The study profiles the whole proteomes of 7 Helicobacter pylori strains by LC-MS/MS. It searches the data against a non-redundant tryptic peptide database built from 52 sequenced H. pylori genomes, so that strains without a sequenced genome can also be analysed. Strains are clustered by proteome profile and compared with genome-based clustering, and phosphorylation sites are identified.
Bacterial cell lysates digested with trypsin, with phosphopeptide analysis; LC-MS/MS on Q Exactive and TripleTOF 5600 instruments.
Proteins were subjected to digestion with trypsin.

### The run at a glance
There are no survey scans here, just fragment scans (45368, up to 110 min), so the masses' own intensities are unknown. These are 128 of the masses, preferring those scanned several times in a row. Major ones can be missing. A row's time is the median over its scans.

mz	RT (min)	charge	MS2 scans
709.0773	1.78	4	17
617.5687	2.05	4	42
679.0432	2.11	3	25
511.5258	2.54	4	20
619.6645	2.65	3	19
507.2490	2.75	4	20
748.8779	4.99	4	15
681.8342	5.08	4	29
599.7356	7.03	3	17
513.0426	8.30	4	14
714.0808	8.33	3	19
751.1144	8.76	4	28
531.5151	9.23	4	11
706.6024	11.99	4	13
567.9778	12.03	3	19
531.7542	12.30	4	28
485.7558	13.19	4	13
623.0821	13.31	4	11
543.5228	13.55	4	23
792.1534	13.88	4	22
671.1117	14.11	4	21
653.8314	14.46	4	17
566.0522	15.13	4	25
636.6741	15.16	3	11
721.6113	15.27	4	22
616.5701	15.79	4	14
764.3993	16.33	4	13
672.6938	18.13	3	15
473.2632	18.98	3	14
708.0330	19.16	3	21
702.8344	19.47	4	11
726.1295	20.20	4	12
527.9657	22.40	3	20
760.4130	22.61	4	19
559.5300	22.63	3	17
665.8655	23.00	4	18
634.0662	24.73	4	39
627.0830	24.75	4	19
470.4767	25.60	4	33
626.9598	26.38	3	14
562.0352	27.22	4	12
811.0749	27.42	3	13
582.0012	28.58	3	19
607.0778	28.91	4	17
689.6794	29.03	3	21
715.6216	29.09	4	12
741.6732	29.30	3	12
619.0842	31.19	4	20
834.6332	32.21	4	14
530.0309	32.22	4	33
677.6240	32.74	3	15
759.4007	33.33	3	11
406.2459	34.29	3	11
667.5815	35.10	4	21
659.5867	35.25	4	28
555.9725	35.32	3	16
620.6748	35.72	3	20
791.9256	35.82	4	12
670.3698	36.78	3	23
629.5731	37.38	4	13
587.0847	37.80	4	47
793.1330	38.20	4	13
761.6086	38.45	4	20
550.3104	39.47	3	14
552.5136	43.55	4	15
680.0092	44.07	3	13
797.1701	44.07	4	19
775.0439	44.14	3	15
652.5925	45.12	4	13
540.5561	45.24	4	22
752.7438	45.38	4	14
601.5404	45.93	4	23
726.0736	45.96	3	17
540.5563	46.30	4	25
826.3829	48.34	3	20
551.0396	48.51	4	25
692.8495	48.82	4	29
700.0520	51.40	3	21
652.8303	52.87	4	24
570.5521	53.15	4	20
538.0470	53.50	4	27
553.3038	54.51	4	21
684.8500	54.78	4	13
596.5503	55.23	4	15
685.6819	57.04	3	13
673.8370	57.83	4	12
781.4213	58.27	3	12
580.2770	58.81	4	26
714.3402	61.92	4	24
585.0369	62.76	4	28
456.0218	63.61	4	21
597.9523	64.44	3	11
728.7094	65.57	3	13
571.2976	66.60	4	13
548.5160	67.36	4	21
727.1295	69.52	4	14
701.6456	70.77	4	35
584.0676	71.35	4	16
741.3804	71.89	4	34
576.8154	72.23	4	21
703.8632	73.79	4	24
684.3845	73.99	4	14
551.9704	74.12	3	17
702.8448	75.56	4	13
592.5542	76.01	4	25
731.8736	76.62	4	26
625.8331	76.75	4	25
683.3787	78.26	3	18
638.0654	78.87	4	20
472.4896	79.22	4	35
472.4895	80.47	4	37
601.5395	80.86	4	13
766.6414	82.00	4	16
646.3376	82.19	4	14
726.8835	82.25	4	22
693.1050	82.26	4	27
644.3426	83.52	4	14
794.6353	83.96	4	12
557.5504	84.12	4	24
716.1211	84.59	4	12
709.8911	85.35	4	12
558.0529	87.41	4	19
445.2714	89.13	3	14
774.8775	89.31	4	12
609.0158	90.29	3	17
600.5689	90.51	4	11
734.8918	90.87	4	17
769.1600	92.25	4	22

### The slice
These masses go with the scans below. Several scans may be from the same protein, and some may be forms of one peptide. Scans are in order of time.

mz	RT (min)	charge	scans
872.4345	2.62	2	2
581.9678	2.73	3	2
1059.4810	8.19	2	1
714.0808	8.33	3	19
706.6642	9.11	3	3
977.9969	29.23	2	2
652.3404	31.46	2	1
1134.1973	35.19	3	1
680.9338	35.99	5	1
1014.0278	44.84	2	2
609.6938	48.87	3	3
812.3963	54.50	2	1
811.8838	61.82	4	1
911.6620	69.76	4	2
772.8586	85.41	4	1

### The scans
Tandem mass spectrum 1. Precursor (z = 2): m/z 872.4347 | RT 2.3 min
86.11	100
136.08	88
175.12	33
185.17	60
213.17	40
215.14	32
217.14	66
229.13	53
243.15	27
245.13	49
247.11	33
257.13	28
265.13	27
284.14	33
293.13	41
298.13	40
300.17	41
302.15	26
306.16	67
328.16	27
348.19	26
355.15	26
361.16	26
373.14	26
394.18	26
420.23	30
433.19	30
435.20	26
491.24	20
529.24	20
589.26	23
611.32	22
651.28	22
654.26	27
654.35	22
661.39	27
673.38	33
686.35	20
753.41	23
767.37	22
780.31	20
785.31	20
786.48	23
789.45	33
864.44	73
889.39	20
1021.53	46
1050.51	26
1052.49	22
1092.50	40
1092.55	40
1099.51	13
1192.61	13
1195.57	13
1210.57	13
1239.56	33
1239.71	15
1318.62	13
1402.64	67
Explained peaks: 175.12 = y1; 306.16 = y2; 435.20 = y3; 661.39 = y5; 789.45 = y6; 1021.53 = y8; 1092.55 = y9; 1402.64 = y11; 213.17 = b2; 611.32 = y10-H2O 2+; 185.17 = a2; 361.16 = int TMQ
Candidate: IVEYFATMQLLEMR
Match probability: 99%
From: Lon protease (lon, A0A6F8EKQ1)

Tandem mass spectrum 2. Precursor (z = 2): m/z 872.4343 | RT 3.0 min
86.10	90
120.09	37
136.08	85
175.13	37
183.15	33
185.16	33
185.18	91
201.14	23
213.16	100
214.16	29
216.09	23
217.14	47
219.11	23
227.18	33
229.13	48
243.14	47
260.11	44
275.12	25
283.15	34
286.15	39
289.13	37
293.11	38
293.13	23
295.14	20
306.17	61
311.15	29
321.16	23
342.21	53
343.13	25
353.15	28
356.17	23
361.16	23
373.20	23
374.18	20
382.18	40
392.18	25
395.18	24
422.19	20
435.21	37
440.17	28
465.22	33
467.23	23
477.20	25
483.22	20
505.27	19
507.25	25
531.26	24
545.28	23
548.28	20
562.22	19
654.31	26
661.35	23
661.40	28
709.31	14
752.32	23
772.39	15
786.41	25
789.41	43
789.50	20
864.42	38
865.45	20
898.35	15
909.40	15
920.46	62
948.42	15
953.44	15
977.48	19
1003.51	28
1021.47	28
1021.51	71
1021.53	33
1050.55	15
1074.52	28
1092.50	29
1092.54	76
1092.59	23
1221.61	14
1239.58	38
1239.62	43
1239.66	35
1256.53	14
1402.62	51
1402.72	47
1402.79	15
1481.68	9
Same precursor as scan 1. Shared peaks include that scan's b2, y2, y8 and y9.
Explained peaks: 306.17 = y2; 435.21 = y3; 548.28 = y4; 661.35 = y5; 789.41 = y6; 920.46 = y7; 1021.51 = y8; 1092.54 = y9; 1239.62 = y10; 1402.72 = y11; 213.16 = b2; 342.21 = b3; 505.27 = b4; 289.13 = y2-NH3; 531.26 = y4-NH3; 772.39 = y6-NH3; 1003.51 = y8-H2O; 1074.52 = y9-H2O; 1221.61 = y10-H2O; 185.16 = a2; 382.18 = int YFA; 392.18 = int VEY; 483.22 = int YFAT
Candidate: IVEYFATMQLLEMR
Match probability: 99%
From: Lon protease (lon, A0A6F8EKQ1)

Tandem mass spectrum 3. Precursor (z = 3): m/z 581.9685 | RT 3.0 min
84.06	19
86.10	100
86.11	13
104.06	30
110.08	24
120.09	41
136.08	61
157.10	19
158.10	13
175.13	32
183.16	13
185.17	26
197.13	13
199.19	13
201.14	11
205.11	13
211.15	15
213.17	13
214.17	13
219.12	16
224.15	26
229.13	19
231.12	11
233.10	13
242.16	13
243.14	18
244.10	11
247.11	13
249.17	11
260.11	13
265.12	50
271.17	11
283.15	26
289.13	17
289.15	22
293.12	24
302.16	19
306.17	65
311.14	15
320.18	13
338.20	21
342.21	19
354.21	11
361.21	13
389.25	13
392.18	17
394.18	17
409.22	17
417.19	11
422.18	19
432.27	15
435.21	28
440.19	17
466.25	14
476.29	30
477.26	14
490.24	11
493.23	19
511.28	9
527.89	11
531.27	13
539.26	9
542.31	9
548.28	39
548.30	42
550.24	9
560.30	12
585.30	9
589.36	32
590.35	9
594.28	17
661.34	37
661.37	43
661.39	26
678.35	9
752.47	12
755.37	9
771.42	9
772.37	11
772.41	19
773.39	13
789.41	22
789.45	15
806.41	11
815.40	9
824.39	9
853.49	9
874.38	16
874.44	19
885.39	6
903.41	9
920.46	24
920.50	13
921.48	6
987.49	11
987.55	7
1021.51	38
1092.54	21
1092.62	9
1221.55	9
The same neutral mass as scan 1, in a different charge state. Shared peaks include scan 1's b2, y2, y8 and y9.
Explained peaks: 306.17 = y2; 435.21 = y3; 548.28 = y4; 661.37 = y5; 789.41 = y6; 920.46 = y7; 1021.51 = y8; 511.28 = y8 2+; 1092.54 = y9; 213.17 = b2; 342.21 = b3; 824.39 = b7; 157.10 = y1-H2O; 289.13 = y2-NH3; 417.19 = y3-H2O; 531.27 = y4-NH3; 771.42 = y6-H2O; 772.41 = y6-NH3; 903.41 = y7-NH3; 806.41 = b7-H2O; 185.17 = a2; 392.18 = int VEY; 440.19 = int EYF
Candidate: IVEYFATMQLLEMR
Match probability: 99%
From: Lon protease (lon, A0A6F8EKQ1)

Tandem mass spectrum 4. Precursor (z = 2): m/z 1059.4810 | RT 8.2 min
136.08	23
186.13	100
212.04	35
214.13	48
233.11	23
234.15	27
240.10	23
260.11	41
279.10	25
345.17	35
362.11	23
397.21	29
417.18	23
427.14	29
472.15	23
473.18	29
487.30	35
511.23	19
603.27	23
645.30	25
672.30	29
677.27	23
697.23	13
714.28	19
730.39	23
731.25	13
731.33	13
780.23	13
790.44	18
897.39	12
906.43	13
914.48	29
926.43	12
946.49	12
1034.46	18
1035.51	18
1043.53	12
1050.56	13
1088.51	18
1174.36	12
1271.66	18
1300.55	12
Explained peaks: 234.15 = y2; 397.21 = y3; 730.39 = y6; 914.48 = y8; 1043.53 = y9; 1271.66 = y11; 345.17 = b3; 714.28 = b6-H2O; 186.13 = a2
Candidate: NVMQQMDDIEALSFVYSK
Match probability: 90%
From: Transcription termination factor Rho (rho, P56466)

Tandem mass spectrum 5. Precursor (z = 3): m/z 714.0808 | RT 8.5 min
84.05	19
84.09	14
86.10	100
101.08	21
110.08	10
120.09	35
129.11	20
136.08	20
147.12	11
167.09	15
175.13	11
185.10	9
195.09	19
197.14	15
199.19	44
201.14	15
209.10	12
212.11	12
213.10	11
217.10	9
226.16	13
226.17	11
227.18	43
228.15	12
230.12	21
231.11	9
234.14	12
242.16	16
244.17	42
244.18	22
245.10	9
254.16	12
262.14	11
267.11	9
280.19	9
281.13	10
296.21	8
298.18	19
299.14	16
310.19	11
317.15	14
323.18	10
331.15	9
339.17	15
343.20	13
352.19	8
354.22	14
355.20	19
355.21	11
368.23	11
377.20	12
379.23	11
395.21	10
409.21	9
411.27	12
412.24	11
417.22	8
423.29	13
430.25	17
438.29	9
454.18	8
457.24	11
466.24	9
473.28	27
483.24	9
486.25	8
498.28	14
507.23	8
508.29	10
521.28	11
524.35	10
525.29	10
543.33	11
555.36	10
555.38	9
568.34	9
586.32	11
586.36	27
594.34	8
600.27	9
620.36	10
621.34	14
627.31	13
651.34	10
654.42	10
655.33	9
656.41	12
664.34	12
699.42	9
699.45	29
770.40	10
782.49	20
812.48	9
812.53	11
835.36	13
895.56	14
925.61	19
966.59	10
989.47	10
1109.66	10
Explained peaks: 244.17 = y2; 473.28 = y4; 586.36 = y5; 699.45 = y6; 812.53 = y7; 925.61 = y8; 555.36 = y10 2+; 227.18 = b2; 543.33 = b5; 656.41 = b6; 129.11 = y1-H2O; 226.16 = y2-H2O; 354.22 = y3-H2O; 355.20 = y3-NH3; 568.34 = y5-H2O; 296.21 = b3-H2O; 525.29 = b5-H2O
Candidate: ILSTQINFNPSLLLLTQPK
Match probability: 99%
From: IS701 family transposase (RGC53_02595, A0AAW8XCX4)

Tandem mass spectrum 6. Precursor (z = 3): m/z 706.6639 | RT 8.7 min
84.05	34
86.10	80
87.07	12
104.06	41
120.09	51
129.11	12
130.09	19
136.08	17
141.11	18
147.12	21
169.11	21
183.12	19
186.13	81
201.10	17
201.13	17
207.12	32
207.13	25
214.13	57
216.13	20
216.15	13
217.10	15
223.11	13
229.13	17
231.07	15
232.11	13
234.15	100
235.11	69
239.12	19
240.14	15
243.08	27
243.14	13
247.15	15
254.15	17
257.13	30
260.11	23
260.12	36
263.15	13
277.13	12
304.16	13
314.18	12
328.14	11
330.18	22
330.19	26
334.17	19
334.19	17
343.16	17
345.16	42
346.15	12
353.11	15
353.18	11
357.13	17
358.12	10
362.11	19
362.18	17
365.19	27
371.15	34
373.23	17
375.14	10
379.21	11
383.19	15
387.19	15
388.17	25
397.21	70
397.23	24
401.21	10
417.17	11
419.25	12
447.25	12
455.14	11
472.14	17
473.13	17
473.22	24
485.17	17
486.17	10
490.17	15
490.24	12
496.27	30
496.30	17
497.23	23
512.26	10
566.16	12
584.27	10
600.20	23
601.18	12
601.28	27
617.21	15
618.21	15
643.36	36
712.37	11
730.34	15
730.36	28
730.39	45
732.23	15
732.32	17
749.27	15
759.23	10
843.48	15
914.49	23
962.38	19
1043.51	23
Same neutral mass as scan 4, in a different charge state and at about the same time. Shared peaks include that scan's b3, y2, y3, y6 and y8.
Explained peaks: 234.15 = y2; 397.21 = y3; 496.27 = y4; 643.36 = y5; 730.39 = y6; 843.48 = y7; 914.49 = y8; 1043.51 = y9; 214.13 = b2; 345.16 = b3; 473.22 = b4; 601.28 = b5; 732.32 = b6; 962.38 = b8; 216.13 = y2-H2O; 379.21 = y3-H2O; 240.14 = y4-NH3 2+; 712.37 = y6-H2O; 328.14 = b3-NH3; 584.27 = b5-NH3; 186.13 = a2; 314.18 = int IEA; 388.17 = int MQQ; 490.17 = int QMDD
Candidate: NVMQQMDDIEALSFVYSK
Match probability: 99%
From: Transcription termination factor Rho (rho, P56466)

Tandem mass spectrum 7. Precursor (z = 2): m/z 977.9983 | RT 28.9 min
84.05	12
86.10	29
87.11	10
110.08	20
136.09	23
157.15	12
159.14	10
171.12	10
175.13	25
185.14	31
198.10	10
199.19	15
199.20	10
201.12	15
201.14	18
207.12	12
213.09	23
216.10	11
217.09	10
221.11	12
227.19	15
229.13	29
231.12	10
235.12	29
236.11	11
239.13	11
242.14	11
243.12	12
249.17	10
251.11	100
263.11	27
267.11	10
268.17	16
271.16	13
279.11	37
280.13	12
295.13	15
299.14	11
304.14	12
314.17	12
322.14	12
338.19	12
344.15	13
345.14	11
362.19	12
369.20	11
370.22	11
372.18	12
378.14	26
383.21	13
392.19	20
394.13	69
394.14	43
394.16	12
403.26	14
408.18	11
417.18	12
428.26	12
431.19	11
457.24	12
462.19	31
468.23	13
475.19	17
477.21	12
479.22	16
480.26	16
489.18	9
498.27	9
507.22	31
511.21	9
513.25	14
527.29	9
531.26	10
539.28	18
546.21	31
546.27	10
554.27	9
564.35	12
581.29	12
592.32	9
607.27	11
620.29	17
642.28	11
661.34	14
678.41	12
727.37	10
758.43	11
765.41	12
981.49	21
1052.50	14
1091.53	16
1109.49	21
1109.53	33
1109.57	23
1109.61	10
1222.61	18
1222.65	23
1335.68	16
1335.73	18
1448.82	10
Explained peaks: 338.19 = y2; 564.35 = y4; 678.41 = y5; 765.41 = y6; 981.49 = y8; 1052.50 = y9; 1109.57 = y10; 1222.65 = y11; 1335.73 = y12; 1448.82 = y13; 279.11 = b2; 394.13 = b3; 507.22 = b4; 620.29 = b5; 1091.53 = y10-H2O; 546.27 = y10-H2O 2+; 489.18 = b4-H2O; 251.11 = a2; 479.22 = a4; 345.14 = int GASE; 392.19 = int YDL
Candidate: DYDLLLIGASESNLLYR
Match probability: 99%
From: Universal stress protein HP_0031 (HP_0031, P64649)

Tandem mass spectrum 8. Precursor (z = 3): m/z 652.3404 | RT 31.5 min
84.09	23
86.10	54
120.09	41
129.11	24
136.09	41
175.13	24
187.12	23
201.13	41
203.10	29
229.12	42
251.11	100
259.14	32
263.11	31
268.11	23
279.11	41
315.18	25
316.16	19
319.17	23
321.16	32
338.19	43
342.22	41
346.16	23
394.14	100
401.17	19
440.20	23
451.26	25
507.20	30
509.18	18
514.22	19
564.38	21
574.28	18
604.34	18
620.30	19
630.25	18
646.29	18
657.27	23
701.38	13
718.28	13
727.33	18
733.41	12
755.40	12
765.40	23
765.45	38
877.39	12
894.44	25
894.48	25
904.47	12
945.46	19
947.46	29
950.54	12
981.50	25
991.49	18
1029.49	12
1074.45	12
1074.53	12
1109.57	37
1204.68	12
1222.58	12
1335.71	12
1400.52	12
The same neutral mass as scan 7, at another charge, but 3 min later. The peaks in common include that scan's b3, b4, b5, y2, y6, y8, y10 and y12.
Explained peaks: 175.13 = y1; 338.19 = y2; 451.26 = y3; 765.40 = y6; 894.48 = y7; 981.50 = y8; 1109.57 = y10; 1335.71 = y12; 279.11 = b2; 394.14 = b3; 507.20 = b4; 620.30 = b5; 733.41 = b6; 321.16 = y2-NH3; 1204.68 = y11-H2O; 251.11 = a2; 129.11 = immonium R
Candidate: DYDLLLIGASESNLLYR
Match probability: 99%
From: Universal stress protein HP_0031 (HP_0031, P64649)

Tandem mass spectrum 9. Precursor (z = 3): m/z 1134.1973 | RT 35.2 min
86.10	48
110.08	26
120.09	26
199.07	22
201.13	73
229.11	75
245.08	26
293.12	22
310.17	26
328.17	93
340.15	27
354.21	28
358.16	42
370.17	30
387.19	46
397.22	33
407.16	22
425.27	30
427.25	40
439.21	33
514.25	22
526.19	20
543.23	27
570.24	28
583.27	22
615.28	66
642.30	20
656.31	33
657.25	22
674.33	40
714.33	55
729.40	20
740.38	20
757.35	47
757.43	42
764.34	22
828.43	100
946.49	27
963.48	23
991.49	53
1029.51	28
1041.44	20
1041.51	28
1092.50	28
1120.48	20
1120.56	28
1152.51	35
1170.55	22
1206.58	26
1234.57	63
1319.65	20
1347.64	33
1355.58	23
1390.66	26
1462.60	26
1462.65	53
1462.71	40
Explained peaks: 310.17 = y2; 397.22 = y3; 615.28 = y5; 714.33 = y6; 1041.51 = y9; 1170.55 = y10; 387.19 = b3; 757.35 = b6; 828.43 = b7; 991.49 = b8; 1120.56 = b9; 1234.57 = b10; 1347.64 = b11; 674.33 = b11 2+; 1462.71 = b12; 1152.51 = y10-H2O; 370.17 = b3-NH3; 740.38 = b6-NH3; 729.40 = a6; 963.48 = a8; 1206.58 = a10; 1319.65 = a11; 328.17 = int PMV; 340.15 = int DIE-H2O; 358.16 = int DIE; 407.16 = int YEN
Candidate: RTEIQEAYENIDIEDLIANEPMVVSMSYK
Match probability: 99%
From: DNA gyrase subunit A (gyrA, A0A6S6PEB1)

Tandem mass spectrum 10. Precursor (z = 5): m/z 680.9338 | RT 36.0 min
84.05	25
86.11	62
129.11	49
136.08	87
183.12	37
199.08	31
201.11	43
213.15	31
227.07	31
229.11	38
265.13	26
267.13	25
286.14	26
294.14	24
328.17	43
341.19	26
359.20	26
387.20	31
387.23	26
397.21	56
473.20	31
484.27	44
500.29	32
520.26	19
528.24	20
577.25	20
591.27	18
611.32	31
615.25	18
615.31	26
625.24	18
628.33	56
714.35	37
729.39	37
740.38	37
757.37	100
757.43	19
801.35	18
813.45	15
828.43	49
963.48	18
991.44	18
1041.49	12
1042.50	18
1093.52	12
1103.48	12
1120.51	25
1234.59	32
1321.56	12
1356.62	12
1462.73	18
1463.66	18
Same neutral mass as scan 9, in a different charge state. Shared peaks include scan 9's b3, b7, b10, b12, y3 and y9.
Explained peaks: 397.21 = y3; 528.24 = y4; 714.35 = y6; 813.45 = y7; 1041.49 = y9; 387.20 = b3; 500.29 = b4; 628.33 = b5; 757.37 = b6; 828.43 = b7; 1120.51 = b9; 1234.59 = b10; 1462.73 = b12; 577.25 = y10-NH3 2+; 611.32 = b5-NH3; 740.38 = b6-NH3; 1103.48 = b9-NH3; 129.11 = a1; 359.20 = a3; 729.39 = a6; 328.17 = int PMV; 473.20 = int DIED
Candidate: RTEIQEAYENIDIEDLIANEPMVVSMSYK
Match probability: 90%
From: DNA gyrase subunit A (gyrA, A0A6S6PEB1)

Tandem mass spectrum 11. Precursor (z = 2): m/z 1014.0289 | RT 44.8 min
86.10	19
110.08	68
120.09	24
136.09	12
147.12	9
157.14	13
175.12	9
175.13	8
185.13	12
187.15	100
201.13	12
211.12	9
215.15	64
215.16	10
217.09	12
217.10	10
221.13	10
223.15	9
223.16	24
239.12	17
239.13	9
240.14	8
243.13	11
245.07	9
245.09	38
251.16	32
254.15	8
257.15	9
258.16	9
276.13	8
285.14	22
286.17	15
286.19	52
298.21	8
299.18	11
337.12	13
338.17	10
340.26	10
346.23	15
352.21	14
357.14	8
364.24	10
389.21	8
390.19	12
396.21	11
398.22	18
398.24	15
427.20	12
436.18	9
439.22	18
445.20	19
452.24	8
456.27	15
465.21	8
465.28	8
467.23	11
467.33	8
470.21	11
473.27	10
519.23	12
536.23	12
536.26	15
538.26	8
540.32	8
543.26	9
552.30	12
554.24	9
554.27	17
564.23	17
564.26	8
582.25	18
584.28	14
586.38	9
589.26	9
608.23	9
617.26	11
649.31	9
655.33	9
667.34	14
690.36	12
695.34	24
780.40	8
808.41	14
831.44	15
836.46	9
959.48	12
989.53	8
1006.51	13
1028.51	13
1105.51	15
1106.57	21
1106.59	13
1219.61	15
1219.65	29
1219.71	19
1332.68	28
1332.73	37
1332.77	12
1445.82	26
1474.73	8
Explained peaks: 175.12 = y1; 473.27 = y4; 831.44 = y7; 959.48 = y8; 1106.57 = y9; 1219.65 = y10; 1332.73 = y11; 1445.82 = y12; 245.07 = b2; 445.20 = b4; 582.25 = b5; 695.34 = b6; 808.41 = b7; 564.23 = b5-H2O; 452.24 = b8-H2O 2+; 217.09 = a2; 667.34 = a6
Candidate: DEVTHLILFQNMINALR
Match probability: 99%
From: Ribonucleoside-diphosphate reductase subunit beta (nrdB, P55983)

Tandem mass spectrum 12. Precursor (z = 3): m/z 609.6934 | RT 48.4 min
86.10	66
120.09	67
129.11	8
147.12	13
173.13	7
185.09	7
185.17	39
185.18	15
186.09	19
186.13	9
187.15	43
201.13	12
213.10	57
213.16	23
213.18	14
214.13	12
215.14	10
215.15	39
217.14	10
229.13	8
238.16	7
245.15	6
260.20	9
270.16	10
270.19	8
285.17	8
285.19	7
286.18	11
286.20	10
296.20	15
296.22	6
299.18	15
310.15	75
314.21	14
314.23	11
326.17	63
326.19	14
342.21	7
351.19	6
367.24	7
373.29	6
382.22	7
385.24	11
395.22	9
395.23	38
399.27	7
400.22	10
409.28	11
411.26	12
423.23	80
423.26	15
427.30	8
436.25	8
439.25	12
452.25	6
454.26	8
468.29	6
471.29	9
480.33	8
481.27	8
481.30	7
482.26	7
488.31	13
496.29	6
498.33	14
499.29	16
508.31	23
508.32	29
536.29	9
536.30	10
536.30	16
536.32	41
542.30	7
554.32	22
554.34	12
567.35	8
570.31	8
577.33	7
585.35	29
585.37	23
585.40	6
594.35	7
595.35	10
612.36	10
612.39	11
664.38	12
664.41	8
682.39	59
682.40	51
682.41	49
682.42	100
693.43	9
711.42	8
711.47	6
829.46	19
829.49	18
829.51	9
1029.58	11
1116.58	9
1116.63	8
Explained peaks: 147.12 = y1; 260.20 = y2; 373.29 = y3; 488.31 = y4; 585.35 = y5; 682.41 = y6; 829.49 = y7; 1029.58 = y9; 1116.63 = y10; 213.16 = b2; 314.21 = b3; 427.30 = b4; 498.33 = b5; 612.36 = b6; 711.42 = b7; 471.29 = y4-NH3; 567.35 = y5-H2O; 664.41 = y6-H2O; 296.20 = b3-H2O; 409.28 = b4-H2O; 480.33 = b5-H2O; 594.35 = b6-H2O; 595.35 = b6-NH3; 693.43 = b7-H2O; 185.17 = a2; 286.20 = a3; 286.18 = int TLA; 299.18 = int LAN; 310.15 = int PPD; 326.17 = int PDL; 399.27 = int ITLA; 400.22 = int TLAN; 423.23 = int PPDL; 439.25 = int PDLI; 536.32 = int PPDLI
Candidate: VITLANVSSLFPPDLIK
Match probability: 99%
From: Lon protease (lon, A0A6F8EKQ1)

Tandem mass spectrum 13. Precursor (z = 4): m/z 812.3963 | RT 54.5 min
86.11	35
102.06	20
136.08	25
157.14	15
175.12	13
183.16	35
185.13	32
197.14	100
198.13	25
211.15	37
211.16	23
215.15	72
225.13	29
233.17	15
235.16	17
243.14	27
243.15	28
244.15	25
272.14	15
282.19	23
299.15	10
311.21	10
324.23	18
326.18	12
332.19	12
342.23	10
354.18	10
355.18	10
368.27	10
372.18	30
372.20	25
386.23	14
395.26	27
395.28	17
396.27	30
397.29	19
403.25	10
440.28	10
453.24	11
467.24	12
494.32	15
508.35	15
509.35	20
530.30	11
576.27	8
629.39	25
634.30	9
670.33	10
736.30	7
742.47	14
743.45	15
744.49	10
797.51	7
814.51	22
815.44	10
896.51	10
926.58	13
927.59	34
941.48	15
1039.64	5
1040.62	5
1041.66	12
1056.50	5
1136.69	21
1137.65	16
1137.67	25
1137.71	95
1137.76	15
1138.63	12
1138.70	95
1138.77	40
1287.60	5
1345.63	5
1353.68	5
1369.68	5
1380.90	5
Explained peaks: no ion series assigned
Candidate: no peptide assigned

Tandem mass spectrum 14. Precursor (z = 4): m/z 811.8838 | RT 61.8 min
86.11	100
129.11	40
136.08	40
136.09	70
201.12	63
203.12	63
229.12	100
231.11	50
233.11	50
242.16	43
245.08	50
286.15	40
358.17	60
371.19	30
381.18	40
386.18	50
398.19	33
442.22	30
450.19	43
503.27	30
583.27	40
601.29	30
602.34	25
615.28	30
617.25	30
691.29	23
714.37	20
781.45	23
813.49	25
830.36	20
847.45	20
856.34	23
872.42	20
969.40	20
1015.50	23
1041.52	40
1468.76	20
Compared with scan 9, the neutral mass is about 156.06 Da lighter. The peaks in common include scan 9's y5 and y9. Shifted by that mass: scan 9's b6 to 601.29 (b5 here).
Explained peaks: 615.28 = y5; 714.37 = y6; 1041.52 = y9; 1468.76 = y13; 231.11 = b2; 601.29 = b5; 583.27 = b5-H2O; 136.08 = immonium Y
Candidate: TEIQEAYENIDIEDLIANEPMVVSMSYK
Match probability: 60%
From: DNA gyrase subunit A (gyrA, A0A6S6PEB1), if the peptide is right

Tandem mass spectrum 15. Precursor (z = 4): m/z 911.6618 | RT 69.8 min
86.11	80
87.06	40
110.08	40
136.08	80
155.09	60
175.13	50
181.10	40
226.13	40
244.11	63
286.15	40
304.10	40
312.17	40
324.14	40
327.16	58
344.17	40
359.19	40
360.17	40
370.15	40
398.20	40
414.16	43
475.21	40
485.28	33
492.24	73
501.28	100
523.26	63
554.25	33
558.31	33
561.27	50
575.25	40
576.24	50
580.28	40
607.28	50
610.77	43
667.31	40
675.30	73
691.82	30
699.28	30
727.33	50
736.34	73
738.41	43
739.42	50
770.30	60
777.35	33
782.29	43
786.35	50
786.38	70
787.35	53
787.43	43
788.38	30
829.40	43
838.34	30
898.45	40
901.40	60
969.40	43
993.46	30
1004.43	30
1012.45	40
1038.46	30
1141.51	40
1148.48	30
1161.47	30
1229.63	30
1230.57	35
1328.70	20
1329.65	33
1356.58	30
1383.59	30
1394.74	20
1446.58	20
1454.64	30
Explained peaks: 181.10 = y2 2+; 492.24 = y3; 607.28 = y4; 770.30 = y5; 1012.45 = y7; 1141.51 = y8; 1356.58 = y10; 901.40 = y23 3+; 736.34 = b13 2+; 344.17 = y2-NH3; 475.21 = y3-NH3; 1230.57 = y21-H2O 2+; 787.35 = b7-H2O; 788.38 = b7-NH3; 1148.48 = b10-H2O; 575.25 = b10-NH3 2+; 610.77 = b11-NH3 2+; 1383.59 = b12-NH3; 691.82 = b12-H2O 2+; 1454.64 = b13-NH3; 727.33 = b13-H2O 2+; 777.35 = b14-NH3 2+; 359.19 = int SISA
Candidate: QAYEEALHSHAYAVMVESISANTEEIYDMWR
Match probability: 90%
From: Ribonucleoside-diphosphate reductase subunit beta (nrdB, P55983)

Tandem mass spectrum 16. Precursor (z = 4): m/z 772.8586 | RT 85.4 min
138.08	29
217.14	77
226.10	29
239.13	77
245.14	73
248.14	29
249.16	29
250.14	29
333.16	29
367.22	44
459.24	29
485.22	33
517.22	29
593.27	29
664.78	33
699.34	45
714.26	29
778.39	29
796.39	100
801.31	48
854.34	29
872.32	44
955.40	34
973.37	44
Explained peaks: 248.14 = y4 2+; 699.34 = y6; 796.39 = y7; 714.26 = b7; 801.31 = b8; 872.32 = b9; 973.37 = b10; 664.78 = b13 2+; 854.34 = b9-H2O; 593.27 = int PFGQY
Candidate: THADSSDSATLQNYIETMLDVPFGQYGK
Match probability: 90%
From: Lon protease (lon, A0A6F8EKQ1)

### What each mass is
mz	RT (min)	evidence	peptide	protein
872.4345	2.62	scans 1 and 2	IVEYFATMQLLEMR	lon
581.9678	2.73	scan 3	IVEYFATMQLLEMR	lon
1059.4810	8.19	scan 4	NVMQQMDDIEALSFVYSK	rho
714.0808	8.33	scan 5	ILSTQINFNPSLLLLTQPK	IS701 family transposase (A0AAW8XCX4)
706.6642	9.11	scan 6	NVMQQMDDIEALSFVYSK	rho
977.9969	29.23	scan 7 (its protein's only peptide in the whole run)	DYDLLLIGASESNLLYR	HP_0031 (rests on one peptide)
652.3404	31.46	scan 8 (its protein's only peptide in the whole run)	DYDLLLIGASESNLLYR	HP_0031 (rests on one peptide)
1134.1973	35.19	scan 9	RTEIQEAYENIDIEDLIANEPMVVSMSYK	gyrA
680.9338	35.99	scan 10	RTEIQEAYENIDIEDLIANEPMVVSMSYK	gyrA
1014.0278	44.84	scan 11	DEVTHLILFQNMINALR	nrdB
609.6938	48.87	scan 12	VITLANVSSLFPPDLIK	lon
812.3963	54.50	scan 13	no label	-
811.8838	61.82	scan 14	TEIQEAYENIDIEDLIANEPMVVSMSYK (uncertain)	gyrA, if the peptide is right
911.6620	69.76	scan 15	QAYEEALHSHAYAVMVESISANTEEIYDMWR	nrdB
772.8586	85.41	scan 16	THADSSDSATLQNYIETMLDVPFGQYGK	lon

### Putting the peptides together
- Scans 1, 2, 3, 12 and 16: 3 peptides of Lon protease (lon, A0A6F8EKQ1). These scans cover residues 136-152, 281-308 and 334-347 of its 834 residues.
- Scans 11 and 15: 2 peptides of Ribonucleoside-diphosphate reductase subunit beta (nrdB, P55983). These scans cover residues 116-146 and 218-234 of its 341 residues.